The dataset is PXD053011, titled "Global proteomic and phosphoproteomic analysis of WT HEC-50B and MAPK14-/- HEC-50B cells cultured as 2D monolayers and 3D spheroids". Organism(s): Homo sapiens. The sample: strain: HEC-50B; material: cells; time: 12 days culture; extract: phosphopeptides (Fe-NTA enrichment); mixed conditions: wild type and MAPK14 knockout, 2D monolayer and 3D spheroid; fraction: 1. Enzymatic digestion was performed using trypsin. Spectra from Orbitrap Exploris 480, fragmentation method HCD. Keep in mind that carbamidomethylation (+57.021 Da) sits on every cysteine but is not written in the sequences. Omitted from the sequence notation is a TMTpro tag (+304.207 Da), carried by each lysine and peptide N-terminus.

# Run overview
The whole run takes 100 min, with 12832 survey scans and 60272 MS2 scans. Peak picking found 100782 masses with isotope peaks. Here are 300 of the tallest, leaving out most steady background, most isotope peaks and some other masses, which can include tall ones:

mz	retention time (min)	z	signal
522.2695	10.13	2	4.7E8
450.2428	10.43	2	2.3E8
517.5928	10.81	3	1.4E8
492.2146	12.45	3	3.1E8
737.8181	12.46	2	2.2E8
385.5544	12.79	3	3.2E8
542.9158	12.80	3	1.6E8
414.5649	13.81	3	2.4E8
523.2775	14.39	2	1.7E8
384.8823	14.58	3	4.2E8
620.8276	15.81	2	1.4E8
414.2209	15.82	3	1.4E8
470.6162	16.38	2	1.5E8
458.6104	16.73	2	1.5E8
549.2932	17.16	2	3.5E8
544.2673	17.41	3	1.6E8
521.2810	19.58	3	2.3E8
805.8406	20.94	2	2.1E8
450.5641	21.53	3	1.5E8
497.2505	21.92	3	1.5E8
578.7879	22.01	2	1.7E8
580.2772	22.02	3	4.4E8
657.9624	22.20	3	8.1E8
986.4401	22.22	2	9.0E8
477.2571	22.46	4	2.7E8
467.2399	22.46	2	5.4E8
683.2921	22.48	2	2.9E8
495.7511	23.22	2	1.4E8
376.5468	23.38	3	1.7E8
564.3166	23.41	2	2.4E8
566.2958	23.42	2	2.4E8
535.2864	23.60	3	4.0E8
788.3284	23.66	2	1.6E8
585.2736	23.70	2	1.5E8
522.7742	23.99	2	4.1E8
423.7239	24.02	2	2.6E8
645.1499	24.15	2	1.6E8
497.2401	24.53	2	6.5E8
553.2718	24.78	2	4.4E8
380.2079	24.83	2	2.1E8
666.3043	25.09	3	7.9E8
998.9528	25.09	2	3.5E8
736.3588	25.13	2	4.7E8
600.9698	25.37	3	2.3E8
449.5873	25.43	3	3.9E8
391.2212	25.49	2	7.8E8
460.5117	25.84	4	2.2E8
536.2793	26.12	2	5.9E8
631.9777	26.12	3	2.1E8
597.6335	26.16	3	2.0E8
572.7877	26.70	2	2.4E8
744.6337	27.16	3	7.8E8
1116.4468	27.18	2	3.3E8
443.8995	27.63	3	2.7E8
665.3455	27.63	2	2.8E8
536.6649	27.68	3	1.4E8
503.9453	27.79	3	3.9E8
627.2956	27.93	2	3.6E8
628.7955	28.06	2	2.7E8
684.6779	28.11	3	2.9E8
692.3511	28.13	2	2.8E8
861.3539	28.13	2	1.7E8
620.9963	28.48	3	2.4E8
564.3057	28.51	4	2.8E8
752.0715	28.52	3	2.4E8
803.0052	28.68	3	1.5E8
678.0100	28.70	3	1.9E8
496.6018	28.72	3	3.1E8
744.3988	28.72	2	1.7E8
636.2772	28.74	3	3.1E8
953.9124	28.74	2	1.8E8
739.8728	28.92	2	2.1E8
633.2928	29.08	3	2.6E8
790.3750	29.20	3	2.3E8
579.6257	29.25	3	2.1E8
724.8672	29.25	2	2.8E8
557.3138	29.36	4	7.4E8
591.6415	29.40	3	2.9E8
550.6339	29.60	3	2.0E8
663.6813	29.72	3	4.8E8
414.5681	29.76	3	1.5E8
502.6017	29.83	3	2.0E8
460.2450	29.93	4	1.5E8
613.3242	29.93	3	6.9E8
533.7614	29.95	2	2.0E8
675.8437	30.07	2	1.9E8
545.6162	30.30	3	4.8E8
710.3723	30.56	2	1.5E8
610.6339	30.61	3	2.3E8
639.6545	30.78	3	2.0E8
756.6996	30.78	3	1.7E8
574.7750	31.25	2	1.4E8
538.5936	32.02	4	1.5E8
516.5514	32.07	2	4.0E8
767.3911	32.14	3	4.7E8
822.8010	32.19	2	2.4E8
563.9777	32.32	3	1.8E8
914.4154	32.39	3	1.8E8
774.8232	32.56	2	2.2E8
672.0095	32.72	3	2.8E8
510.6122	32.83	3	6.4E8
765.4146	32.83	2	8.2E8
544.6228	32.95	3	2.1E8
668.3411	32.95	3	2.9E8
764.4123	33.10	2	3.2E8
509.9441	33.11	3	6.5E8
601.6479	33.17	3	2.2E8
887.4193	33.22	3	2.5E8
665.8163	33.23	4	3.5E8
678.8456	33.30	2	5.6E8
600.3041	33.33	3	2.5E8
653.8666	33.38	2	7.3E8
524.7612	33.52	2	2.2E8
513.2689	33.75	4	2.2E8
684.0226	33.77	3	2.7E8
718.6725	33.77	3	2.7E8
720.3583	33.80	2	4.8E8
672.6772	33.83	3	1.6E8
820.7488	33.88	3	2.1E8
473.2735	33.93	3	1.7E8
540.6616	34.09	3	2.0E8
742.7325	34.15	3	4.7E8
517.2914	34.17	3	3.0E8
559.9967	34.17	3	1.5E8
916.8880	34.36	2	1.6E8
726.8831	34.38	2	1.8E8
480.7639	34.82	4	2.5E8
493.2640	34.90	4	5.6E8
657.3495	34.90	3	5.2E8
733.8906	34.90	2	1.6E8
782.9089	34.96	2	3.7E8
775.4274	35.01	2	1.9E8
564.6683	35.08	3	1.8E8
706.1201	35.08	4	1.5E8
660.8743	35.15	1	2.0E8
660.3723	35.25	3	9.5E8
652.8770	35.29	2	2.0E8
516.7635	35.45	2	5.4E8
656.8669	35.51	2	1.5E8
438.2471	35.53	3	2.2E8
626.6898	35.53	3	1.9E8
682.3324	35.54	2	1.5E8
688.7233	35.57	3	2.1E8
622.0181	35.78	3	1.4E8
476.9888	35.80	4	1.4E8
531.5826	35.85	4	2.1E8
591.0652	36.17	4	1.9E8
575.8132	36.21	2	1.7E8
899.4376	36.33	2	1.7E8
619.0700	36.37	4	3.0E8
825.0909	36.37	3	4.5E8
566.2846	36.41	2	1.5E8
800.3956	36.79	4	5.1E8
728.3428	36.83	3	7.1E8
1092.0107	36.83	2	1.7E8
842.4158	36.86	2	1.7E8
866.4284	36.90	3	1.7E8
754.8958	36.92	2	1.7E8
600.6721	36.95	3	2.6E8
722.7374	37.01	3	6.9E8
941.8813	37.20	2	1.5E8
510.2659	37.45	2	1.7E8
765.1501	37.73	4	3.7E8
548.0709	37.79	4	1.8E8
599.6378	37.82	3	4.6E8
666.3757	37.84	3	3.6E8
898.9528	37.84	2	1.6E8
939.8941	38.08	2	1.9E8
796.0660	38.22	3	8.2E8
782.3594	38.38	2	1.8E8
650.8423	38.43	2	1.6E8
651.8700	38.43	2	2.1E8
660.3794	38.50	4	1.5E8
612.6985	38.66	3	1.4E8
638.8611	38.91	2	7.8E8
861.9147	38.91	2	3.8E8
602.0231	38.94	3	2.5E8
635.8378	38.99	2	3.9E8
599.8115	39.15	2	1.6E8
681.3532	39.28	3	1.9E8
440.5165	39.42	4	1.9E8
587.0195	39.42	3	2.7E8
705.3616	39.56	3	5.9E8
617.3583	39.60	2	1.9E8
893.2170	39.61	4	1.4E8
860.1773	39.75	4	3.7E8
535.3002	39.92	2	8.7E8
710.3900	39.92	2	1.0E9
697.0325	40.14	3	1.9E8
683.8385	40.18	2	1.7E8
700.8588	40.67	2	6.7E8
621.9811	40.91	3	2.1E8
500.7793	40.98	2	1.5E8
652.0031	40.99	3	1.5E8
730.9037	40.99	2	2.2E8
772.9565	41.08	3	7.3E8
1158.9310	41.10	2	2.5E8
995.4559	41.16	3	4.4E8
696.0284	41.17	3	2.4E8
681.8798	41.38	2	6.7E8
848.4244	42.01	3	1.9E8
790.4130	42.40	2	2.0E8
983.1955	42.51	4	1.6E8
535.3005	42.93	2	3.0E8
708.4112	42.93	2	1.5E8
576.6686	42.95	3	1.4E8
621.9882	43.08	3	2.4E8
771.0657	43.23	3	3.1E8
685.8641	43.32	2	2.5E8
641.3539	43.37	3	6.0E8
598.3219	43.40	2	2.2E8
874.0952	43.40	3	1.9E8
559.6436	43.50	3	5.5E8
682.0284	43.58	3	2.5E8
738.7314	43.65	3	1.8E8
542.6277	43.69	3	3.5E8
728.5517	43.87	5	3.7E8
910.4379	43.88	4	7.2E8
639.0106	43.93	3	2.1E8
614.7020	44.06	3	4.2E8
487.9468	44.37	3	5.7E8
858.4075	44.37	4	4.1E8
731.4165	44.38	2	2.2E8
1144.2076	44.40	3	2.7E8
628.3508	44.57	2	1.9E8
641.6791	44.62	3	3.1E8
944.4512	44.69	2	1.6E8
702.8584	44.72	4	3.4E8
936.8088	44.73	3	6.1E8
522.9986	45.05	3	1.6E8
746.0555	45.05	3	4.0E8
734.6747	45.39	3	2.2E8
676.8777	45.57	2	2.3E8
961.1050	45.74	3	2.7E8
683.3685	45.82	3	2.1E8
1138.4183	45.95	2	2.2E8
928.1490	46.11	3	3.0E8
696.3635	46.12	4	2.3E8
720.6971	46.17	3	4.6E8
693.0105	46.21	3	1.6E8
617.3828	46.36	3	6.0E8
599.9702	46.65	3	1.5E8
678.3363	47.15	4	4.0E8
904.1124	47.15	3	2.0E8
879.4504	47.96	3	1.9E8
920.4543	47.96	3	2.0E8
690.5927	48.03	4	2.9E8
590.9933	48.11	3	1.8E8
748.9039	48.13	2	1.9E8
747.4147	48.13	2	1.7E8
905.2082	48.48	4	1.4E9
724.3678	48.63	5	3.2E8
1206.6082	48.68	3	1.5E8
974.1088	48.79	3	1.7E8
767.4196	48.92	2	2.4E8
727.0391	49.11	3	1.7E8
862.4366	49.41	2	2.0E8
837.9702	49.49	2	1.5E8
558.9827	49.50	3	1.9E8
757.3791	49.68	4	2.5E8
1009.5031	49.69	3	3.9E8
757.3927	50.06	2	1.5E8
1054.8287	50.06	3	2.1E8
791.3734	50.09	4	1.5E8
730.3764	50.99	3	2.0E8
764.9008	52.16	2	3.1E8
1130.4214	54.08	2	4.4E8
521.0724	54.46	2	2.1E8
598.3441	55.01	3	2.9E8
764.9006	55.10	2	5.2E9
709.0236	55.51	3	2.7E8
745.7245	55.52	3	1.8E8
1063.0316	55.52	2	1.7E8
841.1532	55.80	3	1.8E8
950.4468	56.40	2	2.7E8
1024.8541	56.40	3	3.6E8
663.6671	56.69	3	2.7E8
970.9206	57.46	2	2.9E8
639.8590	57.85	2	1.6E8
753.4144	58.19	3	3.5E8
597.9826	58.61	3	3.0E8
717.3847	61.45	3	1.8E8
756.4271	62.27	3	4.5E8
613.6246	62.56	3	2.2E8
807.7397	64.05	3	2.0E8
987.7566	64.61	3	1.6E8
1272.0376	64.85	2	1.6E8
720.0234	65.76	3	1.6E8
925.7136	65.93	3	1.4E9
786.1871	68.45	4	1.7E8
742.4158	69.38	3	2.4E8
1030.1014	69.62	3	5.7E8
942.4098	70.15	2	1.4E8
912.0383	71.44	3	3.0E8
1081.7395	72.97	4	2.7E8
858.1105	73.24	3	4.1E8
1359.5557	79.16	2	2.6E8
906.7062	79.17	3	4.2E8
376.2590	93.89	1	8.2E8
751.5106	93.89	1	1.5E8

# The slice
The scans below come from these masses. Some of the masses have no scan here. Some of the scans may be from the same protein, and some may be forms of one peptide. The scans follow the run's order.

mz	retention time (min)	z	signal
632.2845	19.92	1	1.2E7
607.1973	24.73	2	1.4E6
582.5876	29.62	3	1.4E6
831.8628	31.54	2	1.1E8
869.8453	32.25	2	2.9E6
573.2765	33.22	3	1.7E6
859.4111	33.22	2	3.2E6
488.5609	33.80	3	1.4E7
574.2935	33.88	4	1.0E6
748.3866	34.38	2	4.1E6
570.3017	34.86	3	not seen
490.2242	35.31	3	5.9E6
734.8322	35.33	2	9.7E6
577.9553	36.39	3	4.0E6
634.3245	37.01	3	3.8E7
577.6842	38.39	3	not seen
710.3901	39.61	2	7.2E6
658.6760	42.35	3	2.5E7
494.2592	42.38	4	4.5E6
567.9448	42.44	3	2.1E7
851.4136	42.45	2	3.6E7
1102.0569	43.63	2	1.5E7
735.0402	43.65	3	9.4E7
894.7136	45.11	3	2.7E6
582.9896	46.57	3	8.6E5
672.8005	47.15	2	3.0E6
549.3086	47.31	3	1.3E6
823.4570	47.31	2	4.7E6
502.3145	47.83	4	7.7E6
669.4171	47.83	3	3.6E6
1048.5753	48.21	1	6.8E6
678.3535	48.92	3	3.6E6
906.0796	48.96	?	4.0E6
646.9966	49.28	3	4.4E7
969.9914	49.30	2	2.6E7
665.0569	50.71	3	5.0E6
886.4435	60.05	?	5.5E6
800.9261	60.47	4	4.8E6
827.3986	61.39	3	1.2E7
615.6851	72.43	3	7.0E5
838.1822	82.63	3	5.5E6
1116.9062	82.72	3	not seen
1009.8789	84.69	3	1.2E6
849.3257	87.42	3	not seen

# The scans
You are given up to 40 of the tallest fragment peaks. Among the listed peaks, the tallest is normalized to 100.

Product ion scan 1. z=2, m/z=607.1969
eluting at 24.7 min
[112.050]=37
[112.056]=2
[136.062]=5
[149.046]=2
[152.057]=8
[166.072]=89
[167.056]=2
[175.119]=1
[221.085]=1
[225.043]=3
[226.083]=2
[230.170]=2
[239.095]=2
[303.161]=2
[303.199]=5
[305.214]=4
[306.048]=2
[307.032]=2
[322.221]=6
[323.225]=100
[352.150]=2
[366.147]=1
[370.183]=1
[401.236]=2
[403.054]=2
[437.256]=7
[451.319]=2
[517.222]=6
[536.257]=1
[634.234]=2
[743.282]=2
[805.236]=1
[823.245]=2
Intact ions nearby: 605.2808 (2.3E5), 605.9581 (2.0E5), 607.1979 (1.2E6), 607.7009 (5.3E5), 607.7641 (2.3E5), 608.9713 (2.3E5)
Ranked matches: unknown

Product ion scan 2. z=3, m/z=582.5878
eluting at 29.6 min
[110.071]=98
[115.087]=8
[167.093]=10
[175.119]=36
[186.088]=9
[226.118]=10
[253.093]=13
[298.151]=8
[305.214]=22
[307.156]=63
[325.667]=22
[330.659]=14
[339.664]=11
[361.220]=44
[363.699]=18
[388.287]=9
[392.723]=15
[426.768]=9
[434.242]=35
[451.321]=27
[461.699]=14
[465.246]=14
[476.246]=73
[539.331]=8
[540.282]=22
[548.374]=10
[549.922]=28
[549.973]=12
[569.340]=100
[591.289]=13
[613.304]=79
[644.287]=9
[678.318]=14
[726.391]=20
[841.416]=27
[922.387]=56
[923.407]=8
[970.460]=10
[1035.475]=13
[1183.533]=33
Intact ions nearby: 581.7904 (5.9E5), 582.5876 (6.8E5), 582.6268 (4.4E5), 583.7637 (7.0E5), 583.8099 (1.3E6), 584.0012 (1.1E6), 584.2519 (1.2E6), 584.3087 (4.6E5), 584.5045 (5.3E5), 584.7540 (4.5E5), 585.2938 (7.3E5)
Ranked matches:
  CGS[+79.9663]SEDLHDSVR - 0.65
  CGSS[+79.9663]EDLHDSVR - 0.35
These differ only in where the modification sits.
Annotation, taking the likeliest candidate: 110.071 [imm. H], 175.119 [y1], 253.093 [internal-HD], 298.151 [y5-H2O++], 305.214 [cleaved tag], 307.156 [y5++], 361.220 [y3], 363.699 [y6++], 465.246 [b1], 476.246 [y4], 591.289 [b3-H3PO4], 613.304 [y5], 644.287 [b9-H3PO4++], 678.318 [b4-H3PO4], 726.391 [y6], 841.416 [y7], 922.387 [b6-H3PO4], 970.460 [y8], 1035.475 [b7-H3PO4], 1183.533 [y11-H3PO4]

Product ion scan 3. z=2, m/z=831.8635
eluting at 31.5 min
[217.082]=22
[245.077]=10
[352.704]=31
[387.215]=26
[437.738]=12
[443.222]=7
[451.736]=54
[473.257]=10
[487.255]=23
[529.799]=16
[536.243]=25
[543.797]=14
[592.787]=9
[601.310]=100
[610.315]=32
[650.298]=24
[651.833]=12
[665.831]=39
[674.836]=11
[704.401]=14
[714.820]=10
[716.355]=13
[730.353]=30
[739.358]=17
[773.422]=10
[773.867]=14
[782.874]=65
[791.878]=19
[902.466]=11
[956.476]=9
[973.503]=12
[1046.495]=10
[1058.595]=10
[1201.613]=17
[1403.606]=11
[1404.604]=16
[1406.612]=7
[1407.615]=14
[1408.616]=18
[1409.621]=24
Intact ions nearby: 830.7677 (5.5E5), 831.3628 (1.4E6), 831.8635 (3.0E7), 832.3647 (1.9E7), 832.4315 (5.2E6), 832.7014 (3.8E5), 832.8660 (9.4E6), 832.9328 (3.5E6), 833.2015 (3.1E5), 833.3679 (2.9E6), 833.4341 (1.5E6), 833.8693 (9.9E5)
Ranked matches:
  ARGDS[+79.9663]EALDEES - 0.99
Annotation: 217.082 [y2-H2O], 245.077 [internal-DE], 451.736 [b6-H3PO4++], 487.255 [b7-H3PO4++], 536.243 [b7++], 543.797 [b8-H3PO4++], 592.787 [b8++], 601.310 [b9-H3PO4++], 650.298 [b9++], 665.831 [b10-H3PO4++], 704.401 [b4], 714.820 [b10++], 730.353 [b11-H3PO4++], 773.422 [b5-H3PO4], 782.874 [prec-H3PO4++], 902.466 [b6-H3PO4], 973.503 [b7-H3PO4], 1201.613 [b9-H3PO4]

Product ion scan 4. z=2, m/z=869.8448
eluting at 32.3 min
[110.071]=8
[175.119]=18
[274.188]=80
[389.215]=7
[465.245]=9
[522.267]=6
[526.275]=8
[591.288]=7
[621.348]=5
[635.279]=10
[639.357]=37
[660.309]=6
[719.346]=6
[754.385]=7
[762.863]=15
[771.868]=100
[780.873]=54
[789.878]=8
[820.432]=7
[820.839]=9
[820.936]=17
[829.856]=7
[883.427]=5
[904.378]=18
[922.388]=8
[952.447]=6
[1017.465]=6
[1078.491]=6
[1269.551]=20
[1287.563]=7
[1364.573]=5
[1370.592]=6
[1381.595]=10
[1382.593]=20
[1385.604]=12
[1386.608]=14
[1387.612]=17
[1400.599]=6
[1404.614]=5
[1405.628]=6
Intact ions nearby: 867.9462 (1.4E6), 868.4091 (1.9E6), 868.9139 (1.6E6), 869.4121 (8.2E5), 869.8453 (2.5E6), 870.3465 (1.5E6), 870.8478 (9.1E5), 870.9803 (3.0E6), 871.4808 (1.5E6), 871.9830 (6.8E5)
Ranked matches:
  CGS[+79.9663]S[+79.9663]EDLHDVR - 0.99
Annotation: 110.071 [imm. H], 175.119 [y1], 274.188 [y2], 389.215 [y3], 465.245 [b1], 522.267 [b2], 526.275 [y4], 591.288 [b3-H3PO4], 621.348 [y5-H2O], 639.357 [y5], 754.385 [y6], 883.427 [y7], 952.447 [y8-H3PO4]

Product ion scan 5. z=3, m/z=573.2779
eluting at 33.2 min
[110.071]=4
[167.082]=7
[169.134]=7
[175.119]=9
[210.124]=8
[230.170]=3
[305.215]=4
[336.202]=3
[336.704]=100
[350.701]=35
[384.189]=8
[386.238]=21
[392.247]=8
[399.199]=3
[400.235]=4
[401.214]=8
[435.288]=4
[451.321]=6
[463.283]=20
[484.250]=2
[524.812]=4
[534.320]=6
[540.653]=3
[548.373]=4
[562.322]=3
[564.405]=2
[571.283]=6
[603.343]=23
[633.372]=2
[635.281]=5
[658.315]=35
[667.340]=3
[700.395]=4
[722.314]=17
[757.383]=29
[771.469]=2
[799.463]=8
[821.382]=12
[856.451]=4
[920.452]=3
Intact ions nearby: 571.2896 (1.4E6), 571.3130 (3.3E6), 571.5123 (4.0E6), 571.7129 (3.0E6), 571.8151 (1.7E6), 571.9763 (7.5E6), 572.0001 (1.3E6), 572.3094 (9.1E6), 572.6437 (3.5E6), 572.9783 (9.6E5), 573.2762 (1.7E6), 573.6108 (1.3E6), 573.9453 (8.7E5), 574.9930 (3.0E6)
Ranked matches:
  SAAS[+79.9663]PVVSSM[+15.9949]PER - 0.99
Annotation: 175.119 [y1], 305.215 [cleaved tag], 384.189 [y3-NH3], 392.247 [b1], 401.214 [y3], 435.288 [a2], 463.283 [b2], 484.250 [y4-CH4SO], 534.320 [b3], 571.283 [y5-CH4SO], 603.343 [b4-H3PO4], 635.281 [y5], 658.315 [y6-CH4SO], 700.395 [b5-H3PO4], 722.314 [y6], 757.383 [y7-CH4SO], 799.463 [b6-H3PO4], 821.382 [y7], 856.451 [y8-CH4SO], 920.452 [y8]

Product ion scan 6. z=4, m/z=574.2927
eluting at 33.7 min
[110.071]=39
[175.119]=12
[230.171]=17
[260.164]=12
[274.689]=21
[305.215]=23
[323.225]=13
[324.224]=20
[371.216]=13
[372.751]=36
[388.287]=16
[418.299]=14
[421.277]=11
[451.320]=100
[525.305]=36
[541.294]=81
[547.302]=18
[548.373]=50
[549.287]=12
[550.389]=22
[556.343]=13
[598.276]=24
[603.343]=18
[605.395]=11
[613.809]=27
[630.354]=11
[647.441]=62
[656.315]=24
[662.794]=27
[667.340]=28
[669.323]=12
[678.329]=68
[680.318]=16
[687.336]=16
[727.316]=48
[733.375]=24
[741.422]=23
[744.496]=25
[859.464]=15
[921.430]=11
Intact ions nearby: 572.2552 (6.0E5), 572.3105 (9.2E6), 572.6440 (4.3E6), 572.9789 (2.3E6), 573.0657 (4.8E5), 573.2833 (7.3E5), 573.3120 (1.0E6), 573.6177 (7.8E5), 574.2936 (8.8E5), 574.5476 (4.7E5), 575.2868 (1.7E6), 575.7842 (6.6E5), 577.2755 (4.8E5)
Ranked matches:
  RHTS[+79.9663]AEEEEPPPVK - 0.65
  RHT[+79.9663]SAEEEEPPPVK - 0.25
These differ only in where the modification sits.
Annotation, taking the likeliest candidate: 110.071 [imm. H], 305.215 [cleaved tag], 324.224 [y3++], 372.751 [y4++], 421.277 [y5++], 451.320 [y1], 549.287 [b7-H3PO4++], 550.389 [y2], 598.276 [b7++], 613.809 [b8-H3PO4++], 647.441 [y3], 662.794 [b8++], 678.329 [b9-H3PO4++], 727.316 [b9++], 744.496 [y4]

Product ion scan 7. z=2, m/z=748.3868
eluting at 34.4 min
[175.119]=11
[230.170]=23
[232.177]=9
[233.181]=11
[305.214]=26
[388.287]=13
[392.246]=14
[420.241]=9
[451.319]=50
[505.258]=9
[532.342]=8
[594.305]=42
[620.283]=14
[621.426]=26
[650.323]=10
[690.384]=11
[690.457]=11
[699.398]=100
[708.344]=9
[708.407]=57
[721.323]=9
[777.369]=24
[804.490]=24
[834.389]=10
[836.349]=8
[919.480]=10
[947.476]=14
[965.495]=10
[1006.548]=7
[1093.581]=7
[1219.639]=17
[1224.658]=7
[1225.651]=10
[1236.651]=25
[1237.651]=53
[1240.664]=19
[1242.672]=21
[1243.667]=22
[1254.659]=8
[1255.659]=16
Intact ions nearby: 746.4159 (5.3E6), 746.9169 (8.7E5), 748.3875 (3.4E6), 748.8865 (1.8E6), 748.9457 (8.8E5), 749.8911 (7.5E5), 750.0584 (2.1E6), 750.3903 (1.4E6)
Ranked matches:
  SSDNS[+79.9663]GLK - 0.99
Annotation: 305.214 [cleaved tag], 392.246 [b1], 451.319 [y1], 594.305 [b3], 621.426 [y3], 699.398 [prec-H3PO4++], 708.344 [b4], 777.369 [b5-H3PO4], 804.490 [y5-H3PO4], 834.389 [b6-H3PO4], 947.476 [b7-H3PO4], 1006.548 [y7-H3PO4]

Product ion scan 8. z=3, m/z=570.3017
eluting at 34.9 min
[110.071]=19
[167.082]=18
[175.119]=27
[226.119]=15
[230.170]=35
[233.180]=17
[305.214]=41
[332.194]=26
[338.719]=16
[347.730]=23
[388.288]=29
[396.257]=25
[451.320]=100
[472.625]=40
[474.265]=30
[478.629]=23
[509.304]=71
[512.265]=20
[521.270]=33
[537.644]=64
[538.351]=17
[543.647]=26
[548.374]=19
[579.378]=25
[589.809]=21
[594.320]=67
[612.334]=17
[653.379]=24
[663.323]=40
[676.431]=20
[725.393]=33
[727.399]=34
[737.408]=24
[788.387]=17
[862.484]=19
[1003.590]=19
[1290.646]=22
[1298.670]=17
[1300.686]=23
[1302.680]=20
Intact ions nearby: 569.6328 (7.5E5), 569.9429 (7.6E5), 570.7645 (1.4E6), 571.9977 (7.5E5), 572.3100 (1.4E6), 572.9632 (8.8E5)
Ranked matches:
  GYS[+79.9663]PPESRK - 0.45
Annotation: 305.214 [cleaved tag], 338.719 [y3-H2O++], 347.730 [y3++], 451.320 [y1], 509.304 [y6++], 537.644 [prec-H3PO4+++], 594.320 [b3-H3PO4], 676.431 [y3-H2O]

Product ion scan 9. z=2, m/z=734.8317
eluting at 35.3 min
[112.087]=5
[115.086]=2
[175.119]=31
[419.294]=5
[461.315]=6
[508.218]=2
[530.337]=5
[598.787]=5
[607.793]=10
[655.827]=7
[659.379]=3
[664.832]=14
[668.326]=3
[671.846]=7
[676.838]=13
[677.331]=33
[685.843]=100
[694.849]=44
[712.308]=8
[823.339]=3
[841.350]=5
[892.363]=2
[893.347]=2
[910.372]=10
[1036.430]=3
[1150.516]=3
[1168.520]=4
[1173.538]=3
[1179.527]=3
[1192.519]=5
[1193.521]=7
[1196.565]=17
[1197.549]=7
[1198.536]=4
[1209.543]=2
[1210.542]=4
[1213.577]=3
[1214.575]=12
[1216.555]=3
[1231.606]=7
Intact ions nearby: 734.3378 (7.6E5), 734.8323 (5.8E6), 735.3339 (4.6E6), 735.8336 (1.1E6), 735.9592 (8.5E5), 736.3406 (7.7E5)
Ranked matches:
  RS[+79.9663]EGFSMDR - 0.99
Annotation: 112.087 [imm. R-NH3], 175.119 [y1], 461.315 [b1], 508.218 [y4], 530.337 [b2-H3PO4], 598.787 [b8-H3PO4++], 659.379 [b3-H3PO4], 685.843 [prec-H3PO4++], 712.308 [y6], 823.339 [y7-H2O], 841.350 [y7], 910.372 [y8-H3PO4], 1179.527 [b7], 1196.565 [b8-H3PO4]

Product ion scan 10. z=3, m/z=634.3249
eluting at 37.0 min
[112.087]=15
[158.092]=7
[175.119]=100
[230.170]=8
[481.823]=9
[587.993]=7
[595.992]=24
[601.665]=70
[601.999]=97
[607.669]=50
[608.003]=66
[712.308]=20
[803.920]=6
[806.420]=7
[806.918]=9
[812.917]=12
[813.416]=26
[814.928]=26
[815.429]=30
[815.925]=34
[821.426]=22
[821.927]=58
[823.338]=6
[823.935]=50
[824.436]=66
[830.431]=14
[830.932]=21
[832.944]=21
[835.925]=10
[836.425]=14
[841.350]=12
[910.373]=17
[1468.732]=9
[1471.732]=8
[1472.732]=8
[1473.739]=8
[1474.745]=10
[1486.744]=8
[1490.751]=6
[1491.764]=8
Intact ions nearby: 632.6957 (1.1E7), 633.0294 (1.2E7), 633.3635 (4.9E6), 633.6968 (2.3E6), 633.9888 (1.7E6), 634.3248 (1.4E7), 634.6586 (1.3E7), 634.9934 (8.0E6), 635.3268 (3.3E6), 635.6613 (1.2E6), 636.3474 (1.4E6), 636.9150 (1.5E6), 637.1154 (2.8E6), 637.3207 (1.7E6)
Relative to scan 9, this peptide measures about 432.30 Da heavier. Shared peaks include that scan's y1, y6 and y7.
Ranked matches:
  KRS[+79.9663]EGFSMDR - 0.99
Annotation: 112.087 [imm. R-NH3], 158.092 [y1-NH3], 175.119 [y1], 481.823 [b3-H3PO4++], 601.665 [prec-H3PO4+++], 601.999 [prec-H3PO4+++ M+1], 712.308 [y6], 806.420 [b8++], 806.918 [b8++ M+1], 814.928 [b9-H3PO4++], 815.429 [b9-H3PO4++ M+1], 815.925 [b9-H3PO4++ M+2], 823.338 [y7-H2O], 841.350 [y7], 910.373 [y8-H3PO4]

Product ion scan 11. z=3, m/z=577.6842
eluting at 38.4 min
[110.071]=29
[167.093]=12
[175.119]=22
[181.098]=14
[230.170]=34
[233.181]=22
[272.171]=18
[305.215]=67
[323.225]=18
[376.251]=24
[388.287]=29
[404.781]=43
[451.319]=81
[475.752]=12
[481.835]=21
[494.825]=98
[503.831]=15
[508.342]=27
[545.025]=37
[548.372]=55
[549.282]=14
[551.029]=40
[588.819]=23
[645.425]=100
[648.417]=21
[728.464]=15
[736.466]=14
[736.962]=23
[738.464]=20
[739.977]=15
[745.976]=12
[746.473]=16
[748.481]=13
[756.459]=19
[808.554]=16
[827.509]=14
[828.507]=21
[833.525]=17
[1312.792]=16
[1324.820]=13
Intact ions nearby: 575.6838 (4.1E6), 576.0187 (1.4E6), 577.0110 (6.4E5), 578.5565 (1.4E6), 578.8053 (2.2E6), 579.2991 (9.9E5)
Ranked matches:
  AKPT[+79.9663]PPK - 0.90
Annotation: 305.215 [cleaved tag], 376.251 [b1], 404.781 [b2++], 451.319 [y1], 494.825 [b4-H3PO4++], 545.025 [prec-H3PO4+++], 548.372 [y2], 645.425 [y3], 728.464 [y4-H3PO4], 808.554 [b2]

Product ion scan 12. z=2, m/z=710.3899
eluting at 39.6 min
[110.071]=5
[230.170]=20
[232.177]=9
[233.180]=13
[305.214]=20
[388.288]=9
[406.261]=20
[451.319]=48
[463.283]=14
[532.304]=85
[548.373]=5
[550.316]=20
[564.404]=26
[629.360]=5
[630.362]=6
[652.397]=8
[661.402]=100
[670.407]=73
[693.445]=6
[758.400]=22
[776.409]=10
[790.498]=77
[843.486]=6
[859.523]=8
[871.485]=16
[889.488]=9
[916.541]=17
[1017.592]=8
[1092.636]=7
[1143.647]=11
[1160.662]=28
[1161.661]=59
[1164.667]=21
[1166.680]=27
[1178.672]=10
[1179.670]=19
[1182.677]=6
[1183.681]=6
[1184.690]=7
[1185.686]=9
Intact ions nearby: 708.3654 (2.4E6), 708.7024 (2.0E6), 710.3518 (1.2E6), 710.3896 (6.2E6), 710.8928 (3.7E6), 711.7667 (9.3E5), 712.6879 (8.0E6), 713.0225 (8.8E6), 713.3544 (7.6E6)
Ranked matches:
  TGS[+79.9663]PEIK - 0.99
Annotation: 305.214 [cleaved tag], 406.261 [b1], 451.319 [y1], 463.283 [b2], 532.304 [b3-H3PO4], 564.404 [y2], 629.360 [b4-H3PO4], 661.402 [prec-H3PO4++], 693.445 [y3], 758.400 [b5-H3PO4], 790.498 [y4], 859.523 [y5-H3PO4], 871.485 [b6-H3PO4], 916.541 [y6-H3PO4]

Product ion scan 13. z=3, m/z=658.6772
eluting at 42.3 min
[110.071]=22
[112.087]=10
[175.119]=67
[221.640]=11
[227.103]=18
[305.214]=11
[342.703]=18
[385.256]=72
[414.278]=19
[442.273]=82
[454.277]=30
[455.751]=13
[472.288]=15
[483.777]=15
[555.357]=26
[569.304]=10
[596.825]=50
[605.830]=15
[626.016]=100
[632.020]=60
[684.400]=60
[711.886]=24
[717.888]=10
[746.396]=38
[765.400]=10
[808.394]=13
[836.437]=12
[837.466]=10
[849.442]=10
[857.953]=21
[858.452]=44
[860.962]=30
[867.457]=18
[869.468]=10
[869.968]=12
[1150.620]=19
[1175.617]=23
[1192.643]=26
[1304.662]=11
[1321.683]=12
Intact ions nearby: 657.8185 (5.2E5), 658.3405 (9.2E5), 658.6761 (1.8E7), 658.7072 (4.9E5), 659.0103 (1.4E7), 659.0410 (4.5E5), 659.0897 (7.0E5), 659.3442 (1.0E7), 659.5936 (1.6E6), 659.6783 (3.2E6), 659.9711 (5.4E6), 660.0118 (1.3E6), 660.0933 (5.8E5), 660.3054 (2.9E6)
Ranked matches:
  HIEPELAGRDS[+79.9663]PIR - 0.99
Annotation: 110.071 [imm. H], 112.087 [imm. R-NH3], 175.119 [y1], 221.640 [b1++], 227.103 [internal-EP], 305.214 [cleaved tag], 342.703 [b3++], 385.256 [y3], 414.278 [a1], 442.273 [b1], 454.277 [y4-H3PO4], 455.751 [b5++], 483.777 [y9-H3PO4++], 555.357 [b2], 569.304 [y5-H3PO4], 596.825 [y11-H3PO4++], 626.016 [prec-H3PO4+++], 684.400 [b3], 711.886 [b10++], 717.888 [y13-H3PO4++], 746.396 [b11-H3PO4++], 1192.643 [y11-H3PO4], 1321.683 [y12-H3PO4]

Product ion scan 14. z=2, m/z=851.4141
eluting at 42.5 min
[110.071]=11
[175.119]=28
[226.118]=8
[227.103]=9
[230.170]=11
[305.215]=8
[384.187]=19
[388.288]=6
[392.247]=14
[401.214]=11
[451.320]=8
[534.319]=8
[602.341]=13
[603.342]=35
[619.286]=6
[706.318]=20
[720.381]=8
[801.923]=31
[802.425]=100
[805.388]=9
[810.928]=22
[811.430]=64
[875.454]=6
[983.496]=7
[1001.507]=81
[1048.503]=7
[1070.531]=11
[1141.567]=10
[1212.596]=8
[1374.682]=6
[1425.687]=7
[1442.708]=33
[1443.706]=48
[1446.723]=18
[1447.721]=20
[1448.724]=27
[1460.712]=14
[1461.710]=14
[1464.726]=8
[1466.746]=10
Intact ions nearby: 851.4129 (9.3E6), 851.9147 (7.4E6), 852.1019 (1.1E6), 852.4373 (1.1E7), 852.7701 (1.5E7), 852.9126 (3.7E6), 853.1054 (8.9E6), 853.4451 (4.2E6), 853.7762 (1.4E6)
Relative to scan 5, this peptide measures about 16.00 Da lighter. Shared peaks include that scan's b1, b3, y1 and y3. Moved by the same mass: scan 5's y5 to 619.286, y6 to 706.318, y7 to 805.388.
Ranked matches:
  SAAS[+79.9663]PVVSSMPER - 0.99
Annotation: 175.119 [y1], 227.103 [internal-PE], 305.215 [cleaved tag], 384.187 [y3-NH3], 392.247 [b1], 401.214 [y3], 534.319 [b3], 603.342 [b4-H3PO4], 619.286 [y5], 706.318 [y6], 802.425 [prec-H3PO4++], 805.388 [y7], 983.496 [y9-H2O], 1001.507 [y9], 1070.531 [y10-H3PO4], 1141.567 [y11-H3PO4], 1212.596 [y12-H3PO4]

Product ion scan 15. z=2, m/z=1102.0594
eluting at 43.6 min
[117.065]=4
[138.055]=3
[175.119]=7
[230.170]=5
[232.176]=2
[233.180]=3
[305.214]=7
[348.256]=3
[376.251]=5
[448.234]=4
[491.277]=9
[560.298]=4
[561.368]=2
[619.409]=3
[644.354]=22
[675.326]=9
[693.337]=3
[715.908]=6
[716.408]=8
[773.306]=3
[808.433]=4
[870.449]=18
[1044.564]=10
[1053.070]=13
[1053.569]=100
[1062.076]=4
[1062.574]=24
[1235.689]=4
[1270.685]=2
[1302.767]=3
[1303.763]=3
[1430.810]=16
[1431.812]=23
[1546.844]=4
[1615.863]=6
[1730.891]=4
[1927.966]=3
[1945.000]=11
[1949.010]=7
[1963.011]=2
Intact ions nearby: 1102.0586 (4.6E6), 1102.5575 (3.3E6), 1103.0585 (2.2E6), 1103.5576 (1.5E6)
Ranked matches:
  ADS[+79.9663]DGAKPEPVAMAR - 0.99
Annotation: 175.119 [y1], 305.214 [cleaved tag], 348.256 [a1], 376.251 [b1], 448.234 [y4], 491.277 [b2], 560.298 [b3-H3PO4], 561.368 [internal-GAK], 644.354 [y6], 675.326 [b4-H3PO4], 715.908 [y11++], 716.408 [y11++ M+1], 773.306 [b4], 870.449 [y8], 1053.070 [prec-H3PO4++], 1235.689 [b7-H3PO4], 1430.810 [y11], 1431.812 [y11 M+1]

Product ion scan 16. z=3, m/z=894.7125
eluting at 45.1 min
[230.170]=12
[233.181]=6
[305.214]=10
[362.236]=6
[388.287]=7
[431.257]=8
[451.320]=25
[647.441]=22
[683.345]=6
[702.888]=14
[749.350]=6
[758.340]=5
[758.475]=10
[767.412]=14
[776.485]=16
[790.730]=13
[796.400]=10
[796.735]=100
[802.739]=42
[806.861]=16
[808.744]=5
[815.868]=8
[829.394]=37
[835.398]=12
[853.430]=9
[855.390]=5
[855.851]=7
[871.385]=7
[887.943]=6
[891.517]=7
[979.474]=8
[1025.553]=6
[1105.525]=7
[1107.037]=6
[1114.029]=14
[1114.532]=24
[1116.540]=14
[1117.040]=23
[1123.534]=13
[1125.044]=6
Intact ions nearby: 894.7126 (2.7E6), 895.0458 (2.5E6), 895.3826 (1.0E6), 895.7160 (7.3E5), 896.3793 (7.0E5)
Ranked matches:
  GS[+79.9663]GGS[+79.9663]S[+79.9663]GDELREDDEPVK - 0.98
Annotation: 305.214 [cleaved tag], 362.236 [b1], 431.257 [b2-H3PO4], 451.320 [y1], 647.441 [y3], 702.888 [y9++], 758.475 [y4-H2O], 767.412 [y10++], 776.485 [y4], 853.430 [y12++], 887.943 [y13-H3PO4++], 891.517 [y5]

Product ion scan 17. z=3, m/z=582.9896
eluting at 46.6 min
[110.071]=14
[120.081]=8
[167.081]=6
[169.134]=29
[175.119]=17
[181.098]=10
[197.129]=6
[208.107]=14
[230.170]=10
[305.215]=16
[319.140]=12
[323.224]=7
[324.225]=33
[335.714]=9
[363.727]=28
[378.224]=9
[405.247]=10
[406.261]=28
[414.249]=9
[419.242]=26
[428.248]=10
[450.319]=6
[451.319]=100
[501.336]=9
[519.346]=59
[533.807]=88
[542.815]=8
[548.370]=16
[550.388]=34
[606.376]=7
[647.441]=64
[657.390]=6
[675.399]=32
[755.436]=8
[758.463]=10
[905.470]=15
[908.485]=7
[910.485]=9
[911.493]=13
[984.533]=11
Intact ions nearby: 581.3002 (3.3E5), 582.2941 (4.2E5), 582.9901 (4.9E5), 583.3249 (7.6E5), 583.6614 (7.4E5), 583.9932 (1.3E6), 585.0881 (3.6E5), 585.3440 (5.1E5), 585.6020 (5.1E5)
Ranked matches:
  TLSS[+79.9663]PTEPVK - 0.95
Annotation: 169.134 [internal-PV-CO], 197.129 [internal-PV], 305.215 [cleaved tag], 324.225 [y3++], 406.261 [b1], 451.319 [y1], 501.336 [b2-H2O], 519.346 [b2], 550.388 [y2], 606.376 [b3], 647.441 [y3], 675.399 [b4-H3PO4]

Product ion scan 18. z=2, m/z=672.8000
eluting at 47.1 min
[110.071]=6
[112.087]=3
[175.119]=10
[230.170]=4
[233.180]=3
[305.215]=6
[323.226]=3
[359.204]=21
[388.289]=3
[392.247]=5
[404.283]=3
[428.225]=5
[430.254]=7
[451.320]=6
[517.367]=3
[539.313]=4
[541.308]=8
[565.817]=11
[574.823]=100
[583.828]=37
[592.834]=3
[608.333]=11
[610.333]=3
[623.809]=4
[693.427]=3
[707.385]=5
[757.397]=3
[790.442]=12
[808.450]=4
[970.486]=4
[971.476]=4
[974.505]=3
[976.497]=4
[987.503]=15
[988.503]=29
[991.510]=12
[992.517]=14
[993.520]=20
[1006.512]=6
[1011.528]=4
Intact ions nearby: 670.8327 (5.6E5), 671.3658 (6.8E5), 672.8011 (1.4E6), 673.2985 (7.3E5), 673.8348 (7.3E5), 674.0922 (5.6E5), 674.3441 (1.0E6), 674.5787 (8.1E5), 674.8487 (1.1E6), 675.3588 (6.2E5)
Ranked matches:
  SFS[+79.9663]IS[+79.9663]PSR - 0.95
Annotation: 112.087 [imm. R-NH3], 175.119 [y1], 305.215 [cleaved tag], 359.204 [y3], 392.247 [b1], 428.225 [y4-H3PO4], 539.313 [b2], 541.308 [y5-H3PO4], 608.333 [b3-H3PO4], 623.809 [prec-H3PO4++]

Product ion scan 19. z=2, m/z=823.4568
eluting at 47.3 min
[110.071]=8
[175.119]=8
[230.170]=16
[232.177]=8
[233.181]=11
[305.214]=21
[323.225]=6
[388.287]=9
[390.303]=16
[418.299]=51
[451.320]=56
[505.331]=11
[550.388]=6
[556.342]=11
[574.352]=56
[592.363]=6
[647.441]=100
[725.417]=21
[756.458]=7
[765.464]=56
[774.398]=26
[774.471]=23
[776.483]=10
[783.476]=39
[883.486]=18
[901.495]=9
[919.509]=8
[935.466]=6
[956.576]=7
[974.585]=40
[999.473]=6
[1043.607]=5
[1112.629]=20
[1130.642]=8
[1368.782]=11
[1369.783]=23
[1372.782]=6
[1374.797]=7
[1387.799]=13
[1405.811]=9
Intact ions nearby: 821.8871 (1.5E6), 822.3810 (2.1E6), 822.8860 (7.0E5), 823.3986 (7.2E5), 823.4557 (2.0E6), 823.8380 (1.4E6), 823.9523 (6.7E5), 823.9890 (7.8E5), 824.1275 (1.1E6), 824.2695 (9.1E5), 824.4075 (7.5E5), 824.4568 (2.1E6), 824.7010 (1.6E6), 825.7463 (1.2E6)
Against scan 17, this peptide measures about 101.05 Da lighter. Recurring here: scan 17's y1, y2 and y3. Moved by the same mass: scan 17's b2 to 418.299 (b1 here), b3 to 505.331 (b2 here).
Ranked matches:
  LSS[+79.9663]PTEPVK - 0.98
Annotation: 305.214 [cleaved tag], 390.303 [a1], 418.299 [b1], 451.320 [y1], 505.331 [b2], 550.388 [y2], 574.352 [b3-H3PO4], 647.441 [y3], 774.471 [prec-H3PO4++], 776.483 [y4], 901.495 [b6-H3PO4], 956.576 [y6-H2O], 974.585 [y6], 999.473 [b6], 1043.607 [y7-H3PO4], 1130.642 [y8-H3PO4]

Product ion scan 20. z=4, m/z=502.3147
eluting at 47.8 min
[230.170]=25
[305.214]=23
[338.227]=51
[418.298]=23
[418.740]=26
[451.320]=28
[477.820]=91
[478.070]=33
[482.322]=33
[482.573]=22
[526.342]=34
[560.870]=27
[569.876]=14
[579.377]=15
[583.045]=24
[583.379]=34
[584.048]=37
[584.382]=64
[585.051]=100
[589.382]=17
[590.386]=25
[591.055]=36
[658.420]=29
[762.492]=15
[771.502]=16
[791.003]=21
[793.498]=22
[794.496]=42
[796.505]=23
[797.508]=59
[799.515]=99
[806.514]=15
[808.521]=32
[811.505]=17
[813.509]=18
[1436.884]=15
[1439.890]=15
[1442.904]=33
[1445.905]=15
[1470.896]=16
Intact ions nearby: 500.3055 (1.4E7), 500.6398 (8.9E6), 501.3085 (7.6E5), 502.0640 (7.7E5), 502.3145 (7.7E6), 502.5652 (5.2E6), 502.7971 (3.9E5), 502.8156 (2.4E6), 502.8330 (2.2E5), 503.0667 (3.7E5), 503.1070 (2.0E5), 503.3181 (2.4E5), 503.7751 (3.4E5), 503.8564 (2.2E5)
Ranked matches:
  LTRIPS[+79.9663]AKK - 0.99
Annotation: 305.214 [cleaved tag], 338.227 [b3++], 418.298 [b1], 451.320 [y1], 477.820 [prec-H3PO4++++], 478.070 [prec-H3PO4++++ M+1], 560.870 [y5-H3PO4++], 658.420 [b3-NH3], 771.502 [b4-NH3], 1470.896 [y7-NH3]

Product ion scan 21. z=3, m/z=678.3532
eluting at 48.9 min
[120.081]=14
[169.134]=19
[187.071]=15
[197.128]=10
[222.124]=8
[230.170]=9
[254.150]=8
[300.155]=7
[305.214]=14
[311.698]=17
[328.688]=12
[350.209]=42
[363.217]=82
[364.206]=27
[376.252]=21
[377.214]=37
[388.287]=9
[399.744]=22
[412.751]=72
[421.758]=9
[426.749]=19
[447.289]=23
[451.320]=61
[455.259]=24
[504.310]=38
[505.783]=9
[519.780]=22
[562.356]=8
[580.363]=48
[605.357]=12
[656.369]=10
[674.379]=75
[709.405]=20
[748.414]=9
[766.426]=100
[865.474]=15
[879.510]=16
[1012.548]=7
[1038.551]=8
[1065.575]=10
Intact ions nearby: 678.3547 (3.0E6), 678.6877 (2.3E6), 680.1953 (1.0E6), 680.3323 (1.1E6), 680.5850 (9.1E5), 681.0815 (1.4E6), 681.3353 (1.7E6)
Ranked matches:
  AAGTS[+79.9663]PVGEIGEEK - 0.99
Annotation: 169.134 [internal-PV-CO], 187.071 [internal-GE], 197.128 [internal-PV], 254.150 [internal-PVG], 300.155 [internal-GEI], 305.214 [cleaved tag], 376.252 [b1], 447.289 [b2], 451.320 [y1], 504.310 [b3], 562.356 [y2-H2O], 580.363 [y2], 605.357 [b4], 674.379 [b5-H3PO4], 709.405 [y3], 748.414 [y4-H2O], 766.426 [y4], 879.510 [y5], 1065.575 [y7]

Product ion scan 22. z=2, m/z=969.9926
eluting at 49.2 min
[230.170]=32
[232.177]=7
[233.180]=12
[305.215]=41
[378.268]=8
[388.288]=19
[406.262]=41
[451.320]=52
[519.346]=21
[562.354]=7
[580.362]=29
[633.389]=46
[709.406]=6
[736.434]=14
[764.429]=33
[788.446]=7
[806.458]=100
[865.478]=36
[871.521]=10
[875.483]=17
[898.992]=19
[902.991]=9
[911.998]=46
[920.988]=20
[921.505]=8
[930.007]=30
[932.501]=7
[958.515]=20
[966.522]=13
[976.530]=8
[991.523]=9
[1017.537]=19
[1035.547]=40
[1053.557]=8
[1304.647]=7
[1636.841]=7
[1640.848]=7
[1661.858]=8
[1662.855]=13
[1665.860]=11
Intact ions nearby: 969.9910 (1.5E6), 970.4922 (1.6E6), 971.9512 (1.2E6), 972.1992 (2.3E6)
Ranked matches:
  TLNMTTS[+79.9663]PEEK - 0.99
Annotation: 305.215 [cleaved tag], 378.268 [a1], 406.262 [b1], 451.320 [y1], 519.346 [b2], 562.354 [y2-H2O], 580.362 [y2], 633.389 [b3], 709.406 [y3], 736.434 [a4], 764.429 [b4], 788.446 [y4-H2O], 806.458 [y4], 865.478 [b5], 875.483 [y5-H3PO4], 966.522 [b6], 976.530 [y6-H3PO4], 1035.547 [b7-H3PO4]

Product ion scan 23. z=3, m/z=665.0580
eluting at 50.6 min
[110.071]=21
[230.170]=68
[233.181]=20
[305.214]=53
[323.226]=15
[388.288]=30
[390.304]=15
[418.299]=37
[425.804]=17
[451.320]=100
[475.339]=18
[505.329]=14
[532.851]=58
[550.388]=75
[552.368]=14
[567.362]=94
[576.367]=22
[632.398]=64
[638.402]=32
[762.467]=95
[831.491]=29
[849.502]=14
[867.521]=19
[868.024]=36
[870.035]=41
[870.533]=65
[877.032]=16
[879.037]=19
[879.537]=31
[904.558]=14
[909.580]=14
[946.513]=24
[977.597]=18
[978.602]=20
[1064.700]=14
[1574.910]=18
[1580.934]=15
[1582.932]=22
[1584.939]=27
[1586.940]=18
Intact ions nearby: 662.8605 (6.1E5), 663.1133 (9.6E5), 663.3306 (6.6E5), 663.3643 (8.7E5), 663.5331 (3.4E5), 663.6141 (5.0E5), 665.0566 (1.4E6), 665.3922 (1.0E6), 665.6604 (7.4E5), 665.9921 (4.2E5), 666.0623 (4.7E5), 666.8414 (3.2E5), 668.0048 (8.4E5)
Ranked matches:
  LKVDS[+79.9663]PDVK - 0.99
Annotation: 305.214 [cleaved tag], 390.304 [a1], 418.299 [b1], 425.804 [b2++], 451.320 [y1], 475.339 [b3++], 532.851 [b4++], 550.388 [y2], 567.362 [b5-H3PO4++], 632.398 [prec-H3PO4+++], 762.467 [y4], 831.491 [y5-H3PO4], 946.513 [y6-H3PO4], 1064.700 [b4]

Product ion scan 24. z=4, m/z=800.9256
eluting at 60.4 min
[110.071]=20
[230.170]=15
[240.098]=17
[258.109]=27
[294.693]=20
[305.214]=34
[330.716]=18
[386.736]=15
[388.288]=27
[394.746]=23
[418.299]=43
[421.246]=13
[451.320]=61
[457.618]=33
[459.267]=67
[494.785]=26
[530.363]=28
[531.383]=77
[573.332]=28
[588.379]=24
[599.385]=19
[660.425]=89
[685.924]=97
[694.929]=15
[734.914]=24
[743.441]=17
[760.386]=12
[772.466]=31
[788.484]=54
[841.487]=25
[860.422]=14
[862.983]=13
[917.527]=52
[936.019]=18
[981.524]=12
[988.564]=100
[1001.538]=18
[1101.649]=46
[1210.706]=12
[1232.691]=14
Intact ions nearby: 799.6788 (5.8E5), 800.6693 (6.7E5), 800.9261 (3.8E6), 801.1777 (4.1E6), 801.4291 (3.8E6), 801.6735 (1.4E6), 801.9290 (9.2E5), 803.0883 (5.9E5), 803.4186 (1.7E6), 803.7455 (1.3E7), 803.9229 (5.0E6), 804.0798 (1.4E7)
Ranked matches:
  LLEQEALMEQQDPKS[+79.9663]PSHK - 0.99
Annotation: 110.071 [imm. H], 240.098 [internal-EQ-H2O], 258.109 [internal-EQ], 294.693 [y2++], 305.214 [cleaved tag], 386.736 [y4++], 418.299 [b1], 421.246 [y5-H3PO4++], 451.320 [y1], 530.363 [internal-PK], 531.383 [b2], 588.379 [y2], 660.425 [b3], 685.924 [y7-H3PO4++], 734.914 [y7++], 743.441 [y8-H3PO4++], 772.466 [y4], 788.484 [b4], 841.487 [y5-H3PO4], 917.527 [b5], 936.019 [y11-H3PO4++], 988.564 [b6], 1001.538 [y12-H3PO4++], 1101.649 [b7], 1232.691 [b8]

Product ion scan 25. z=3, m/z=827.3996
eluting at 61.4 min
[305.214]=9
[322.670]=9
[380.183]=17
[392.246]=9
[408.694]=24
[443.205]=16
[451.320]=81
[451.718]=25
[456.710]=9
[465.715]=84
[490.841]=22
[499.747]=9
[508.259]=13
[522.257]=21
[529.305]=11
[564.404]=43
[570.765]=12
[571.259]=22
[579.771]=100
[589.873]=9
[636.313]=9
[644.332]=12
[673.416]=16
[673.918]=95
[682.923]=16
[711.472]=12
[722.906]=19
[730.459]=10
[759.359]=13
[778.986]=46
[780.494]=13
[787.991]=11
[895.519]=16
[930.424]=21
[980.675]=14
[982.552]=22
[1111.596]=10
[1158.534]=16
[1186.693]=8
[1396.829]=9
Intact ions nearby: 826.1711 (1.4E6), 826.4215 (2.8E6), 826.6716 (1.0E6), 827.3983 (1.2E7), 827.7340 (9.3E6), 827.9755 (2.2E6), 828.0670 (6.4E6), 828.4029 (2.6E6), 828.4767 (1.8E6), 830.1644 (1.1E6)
Ranked matches:
  SHDDGNIDLESDS[+79.9663]FLK - 0.95
Annotation: 305.214 [cleaved tag], 322.670 [b3++], 380.183 [b4++], 392.246 [b1], 408.694 [b5++], 451.320 [y1], 456.710 [b6-H2O++], 465.715 [b6++], 522.257 [b7++], 529.305 [b2], 564.404 [y2], 570.765 [b8-H2O++], 571.259 [b8-NH3++], 579.771 [b8++], 636.313 [b9++], 644.332 [b3], 711.472 [y3], 759.359 [b4], 780.494 [y4-H3PO4], 895.519 [y5-H3PO4], 930.424 [b6], 982.552 [y6-H3PO4], 1111.596 [y7-H3PO4], 1158.534 [b8]

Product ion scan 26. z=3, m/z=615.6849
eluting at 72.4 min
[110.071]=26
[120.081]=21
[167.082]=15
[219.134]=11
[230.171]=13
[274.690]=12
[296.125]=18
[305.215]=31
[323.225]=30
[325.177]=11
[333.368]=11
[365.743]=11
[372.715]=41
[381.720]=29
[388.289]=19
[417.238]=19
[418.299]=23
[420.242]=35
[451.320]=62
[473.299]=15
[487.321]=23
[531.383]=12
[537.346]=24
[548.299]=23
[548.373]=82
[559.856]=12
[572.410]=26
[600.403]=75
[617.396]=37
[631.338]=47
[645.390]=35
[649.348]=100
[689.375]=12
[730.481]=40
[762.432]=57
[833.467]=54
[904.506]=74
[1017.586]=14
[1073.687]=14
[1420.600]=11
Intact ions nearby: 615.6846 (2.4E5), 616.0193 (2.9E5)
Ranked matches:
  DQTLAALLS[+79.9663]PK - 0.99
Annotation: 274.690 [y2++], 305.215 [cleaved tag], 365.743 [y4-H3PO4++], 420.242 [b1], 451.320 [y1], 548.299 [b2], 548.373 [y2], 617.396 [y3-H3PO4], 631.338 [b3-H2O], 649.348 [b3], 730.481 [y4-H3PO4], 762.432 [b4], 833.467 [b5], 904.506 [b6], 1017.586 [b7]

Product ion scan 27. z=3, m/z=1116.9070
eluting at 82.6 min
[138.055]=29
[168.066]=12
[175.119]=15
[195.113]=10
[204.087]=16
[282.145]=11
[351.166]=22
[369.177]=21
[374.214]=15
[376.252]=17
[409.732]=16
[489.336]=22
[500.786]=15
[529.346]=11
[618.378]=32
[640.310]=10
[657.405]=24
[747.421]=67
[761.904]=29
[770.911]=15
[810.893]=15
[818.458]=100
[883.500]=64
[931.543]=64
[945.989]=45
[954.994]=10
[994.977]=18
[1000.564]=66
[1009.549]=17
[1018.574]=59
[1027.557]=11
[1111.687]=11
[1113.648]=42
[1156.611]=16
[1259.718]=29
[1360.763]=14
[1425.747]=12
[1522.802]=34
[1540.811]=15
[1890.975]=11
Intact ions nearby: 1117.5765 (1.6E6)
Ranked matches:
  ALEEALSIQTPPSSPPTAFGS[+79.9663]PEGAGALLR - 0.98
Annotation: 175.119 [y1], 195.113 [internal-PP], 282.145 [internal-PPS], 369.177 [internal-PPSS], 376.252 [b1], 489.336 [b2], 529.346 [y5], 618.378 [b3], 657.405 [y7], 747.421 [b4], 761.904 [y16-H3PO4++], 810.893 [y16++], 818.458 [b5], 883.500 [y9], 931.543 [b6], 945.989 [y20-H3PO4++], 994.977 [y20++], 1000.564 [b7-H2O], 1009.549 [y11-H3PO4], 1018.574 [b7], 1113.648 [b8-H2O], 1156.611 [y12-H3PO4], 1259.718 [b9], 1360.763 [b10], 1425.747 [y15-H3PO4], 1522.802 [y16-H3PO4], 1890.975 [y20-H3PO4]

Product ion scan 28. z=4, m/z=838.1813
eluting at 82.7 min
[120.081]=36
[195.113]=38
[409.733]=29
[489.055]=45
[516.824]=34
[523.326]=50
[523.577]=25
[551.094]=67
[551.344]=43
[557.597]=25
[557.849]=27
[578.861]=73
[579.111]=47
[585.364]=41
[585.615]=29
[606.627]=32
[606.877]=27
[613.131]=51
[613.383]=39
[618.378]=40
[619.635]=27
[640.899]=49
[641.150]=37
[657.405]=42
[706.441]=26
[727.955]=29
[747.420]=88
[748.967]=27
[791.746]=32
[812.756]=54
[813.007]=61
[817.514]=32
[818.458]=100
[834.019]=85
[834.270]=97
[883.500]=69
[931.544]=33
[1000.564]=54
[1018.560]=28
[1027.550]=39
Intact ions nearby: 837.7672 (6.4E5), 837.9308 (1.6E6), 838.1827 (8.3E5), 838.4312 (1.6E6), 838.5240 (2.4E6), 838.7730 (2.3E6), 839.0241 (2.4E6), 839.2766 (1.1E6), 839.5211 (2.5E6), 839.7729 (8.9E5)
Ranked matches:
  ALEEALSIQT[+79.9663]PPSSPPTAFGSPEGAGALLR at M+1 - 0.30
  ALEEALSIQTPPSS[+79.9663]PPTAFGSPEGAGALLR at M+1 - 0.30
  ALEEALS[+79.9663]IQTPPSSPPTAFGSPEGAGALLR at M+1 - 0.10
  ALEEALSIQTPPS[+79.9663]SPPTAFGSPEGAGALLR at M+1 - 0.10
These differ only in where the modification sits.
Annotation, taking the likeliest candidate: 120.081 [imm. F], 618.378 [b3], 657.405 [y7], 747.420 [b4], 818.458 [b5], 883.500 [y9], 931.544 [b6], 1000.564 [b7-H2O], 1027.550 [y11]

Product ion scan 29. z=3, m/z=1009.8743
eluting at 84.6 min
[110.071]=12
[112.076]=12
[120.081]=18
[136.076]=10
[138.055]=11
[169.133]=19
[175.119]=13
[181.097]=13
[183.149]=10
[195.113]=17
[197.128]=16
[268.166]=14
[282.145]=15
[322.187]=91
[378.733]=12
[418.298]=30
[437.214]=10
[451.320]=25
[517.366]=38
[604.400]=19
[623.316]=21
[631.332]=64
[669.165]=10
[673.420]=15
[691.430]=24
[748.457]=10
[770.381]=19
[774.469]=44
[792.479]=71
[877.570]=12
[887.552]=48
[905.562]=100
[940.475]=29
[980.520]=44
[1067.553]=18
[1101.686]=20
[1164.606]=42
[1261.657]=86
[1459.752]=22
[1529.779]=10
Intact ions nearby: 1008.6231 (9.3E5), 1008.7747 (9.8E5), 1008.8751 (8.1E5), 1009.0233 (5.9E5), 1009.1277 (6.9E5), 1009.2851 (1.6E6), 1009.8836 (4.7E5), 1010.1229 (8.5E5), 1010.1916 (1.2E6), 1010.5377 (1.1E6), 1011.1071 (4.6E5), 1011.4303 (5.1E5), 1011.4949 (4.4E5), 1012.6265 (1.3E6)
Ranked matches:
  LVSSTLPVATQS[+79.9663]PTPPSPLFSVDFR - 0.65
  LVSSTLPVAT[+79.9663]QSPTPPSPLFSVDFR - 0.20
These differ only in where the modification sits.
Annotation, taking the likeliest candidate: 120.081 [imm. F], 169.133 [internal-PV-CO], 175.119 [y1], 195.113 [internal-PP], 197.128 [internal-PV], 268.166 [internal-PVA], 282.145 [internal-PPS], 322.187 [y2], 418.298 [b1], 437.214 [y3], 517.366 [b2], 604.400 [b3], 623.316 [y5], 631.332 [y11++], 673.420 [b4-H2O], 691.430 [b4], 770.381 [y6], 774.469 [b5-H2O], 792.479 [b5], 877.570 [a6], 887.552 [b6-H2O], 905.562 [b6], 980.520 [y8], 1067.553 [y9], 1101.686 [b8], 1164.606 [y10], 1261.657 [y11], 1459.752 [y13]

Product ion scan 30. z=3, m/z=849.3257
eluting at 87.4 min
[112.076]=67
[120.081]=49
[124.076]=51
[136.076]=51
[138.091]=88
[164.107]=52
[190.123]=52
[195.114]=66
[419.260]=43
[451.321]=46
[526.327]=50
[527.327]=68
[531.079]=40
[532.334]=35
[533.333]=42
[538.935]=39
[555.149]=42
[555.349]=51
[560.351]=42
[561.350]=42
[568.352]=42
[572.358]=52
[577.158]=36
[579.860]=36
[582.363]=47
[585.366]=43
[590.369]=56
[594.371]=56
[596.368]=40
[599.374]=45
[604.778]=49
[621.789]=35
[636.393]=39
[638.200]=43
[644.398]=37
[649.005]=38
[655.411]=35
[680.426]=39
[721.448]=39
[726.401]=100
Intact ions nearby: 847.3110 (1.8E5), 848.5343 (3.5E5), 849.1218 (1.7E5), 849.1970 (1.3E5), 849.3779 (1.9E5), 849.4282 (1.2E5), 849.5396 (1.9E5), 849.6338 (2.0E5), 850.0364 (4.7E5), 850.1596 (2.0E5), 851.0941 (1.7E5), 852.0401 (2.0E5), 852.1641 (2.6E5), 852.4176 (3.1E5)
Ranked matches: no confident match

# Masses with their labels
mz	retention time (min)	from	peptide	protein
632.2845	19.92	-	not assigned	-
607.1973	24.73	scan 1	not assigned	-
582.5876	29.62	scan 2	CGS[+79.9663]SEDLHDSVR (site uncertain)	HDGFL2
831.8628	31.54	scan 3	ARGDS[+79.9663]EALDEES	HDGFL2
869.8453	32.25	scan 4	CGS[+79.9663]S[+79.9663]EDLHDVR	a variant or close relative of HDGFL2
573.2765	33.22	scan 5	SAAS[+79.9663]PVVSSM[+15.9949]PER	SON
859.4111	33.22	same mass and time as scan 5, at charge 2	SAAS[+79.9663]PVVSSM[+15.9949]PER	SON
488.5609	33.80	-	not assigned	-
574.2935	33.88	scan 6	RHTS[+79.9663]AEEEEPPPVK (site uncertain)	NSD3
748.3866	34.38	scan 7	SSDNS[+79.9663]GLK	HDGFL2
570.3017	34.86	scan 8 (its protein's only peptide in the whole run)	GYS[+79.9663]PPESRK (only a guess)	TRIP12, if the peptide is right (rests on one peptide)
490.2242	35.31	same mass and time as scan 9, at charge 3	RS[+79.9663]EGFSMDR	HDGFL2
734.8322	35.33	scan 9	RS[+79.9663]EGFSMDR	HDGFL2
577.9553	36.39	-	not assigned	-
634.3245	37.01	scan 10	KRS[+79.9663]EGFSMDR	HDGFL2
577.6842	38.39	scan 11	AKPT[+79.9663]PPK	SON (or a close relative)
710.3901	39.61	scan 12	TGS[+79.9663]PEIK	NSD3
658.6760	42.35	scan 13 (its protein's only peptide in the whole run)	HIEPELAGRDS[+79.9663]PIR	CCZ1 (rests on one peptide)
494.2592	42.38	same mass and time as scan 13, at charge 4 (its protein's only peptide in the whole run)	HIEPELAGRDS[+79.9663]PIR	CCZ1 (rests on one peptide)
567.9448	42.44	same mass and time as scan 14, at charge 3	SAAS[+79.9663]PVVSSMPER	SON
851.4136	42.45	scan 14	SAAS[+79.9663]PVVSSMPER	SON
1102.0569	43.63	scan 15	ADS[+79.9663]DGAKPEPVAMAR	HDGFL2
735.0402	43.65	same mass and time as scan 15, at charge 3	ADS[+79.9663]DGAKPEPVAMAR	HDGFL2
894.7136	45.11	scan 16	GS[+79.9663]GGS[+79.9663]S[+79.9663]GDELREDDEPVK	HDGFL2
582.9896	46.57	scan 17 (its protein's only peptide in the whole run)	TLSS[+79.9663]PTEPVK	PSMB10 (rests on one peptide)
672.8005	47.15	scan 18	SFS[+79.9663]IS[+79.9663]PSR	SON
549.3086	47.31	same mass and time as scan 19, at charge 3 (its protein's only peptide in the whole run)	LSS[+79.9663]PTEPVK	PSMB10 (rests on one peptide)
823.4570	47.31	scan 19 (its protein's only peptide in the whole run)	LSS[+79.9663]PTEPVK	PSMB10 (rests on one peptide)
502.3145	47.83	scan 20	LTRIPS[+79.9663]AKK	PEA15
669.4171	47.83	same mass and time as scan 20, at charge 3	LTRIPS[+79.9663]AKK	PEA15
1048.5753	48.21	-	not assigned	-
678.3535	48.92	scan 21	AAGTS[+79.9663]PVGEIGEEK	SON
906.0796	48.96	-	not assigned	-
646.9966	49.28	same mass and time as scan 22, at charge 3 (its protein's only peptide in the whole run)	TLNMTTS[+79.9663]PEEK	GMPS (rests on one peptide)
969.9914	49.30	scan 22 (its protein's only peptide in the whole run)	TLNMTTS[+79.9663]PEEK	GMPS (rests on one peptide)
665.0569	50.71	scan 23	LKVDS[+79.9663]PDVK	HDGFL2
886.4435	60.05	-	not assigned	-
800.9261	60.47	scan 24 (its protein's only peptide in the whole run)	LLEQEALMEQQDPKS[+79.9663]PSHK	FMNL2 (rests on one peptide)
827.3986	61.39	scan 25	SHDDGNIDLESDS[+79.9663]FLK	SON
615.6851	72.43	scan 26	DQTLAALLS[+79.9663]PK	SON
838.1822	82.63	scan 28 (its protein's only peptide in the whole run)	ALEEALSIQT[+79.9663]PPSSPPTAFGSPEGAGALLR at M+1 (site uncertain)	TNIP1 (rests on one peptide)
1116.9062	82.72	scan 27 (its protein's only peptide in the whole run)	ALEEALSIQTPPSSPPTAFGS[+79.9663]PEGAGALLR	TNIP1 (rests on one peptide)
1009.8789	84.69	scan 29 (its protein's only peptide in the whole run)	LVSSTLPVATQS[+79.9663]PTPPSPLFSVDFR (site uncertain)	RC3H2 (rests on one peptide)
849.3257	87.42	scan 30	not assigned	-

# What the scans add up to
- Scans 2, 3, 4, 7, 9, 10, 15, 16 and 23: 9 peptides of Hepatoma-derived growth factor-related protein 2 (HDGFL2, Q7Z4V5) or of its close relatives.
- Scans 5, 11, 14, 18, 21, 25 and 26: 6 peptides of Protein SON (SON, P18583). These scans cover residues 142-157, 1552-1565, 1689-1699, 1766-1778, 1948-1955 and 2160-2166 of its 2426 residues. 1 of the peptides could also come from a close relative.
- Scans 6 and 12: 2 peptides of Histone-lysine N-methyltransferase NSD3 (NSD3, Q9BZ95). These scans cover residues 148-154 and 454-467 of its 1437 residues.
- Scans 17 and 19: 2 peptides of Proteasome subunit beta type-10 (PSMB10, P40306). These scans cover residues 227-236 of its 273 residues.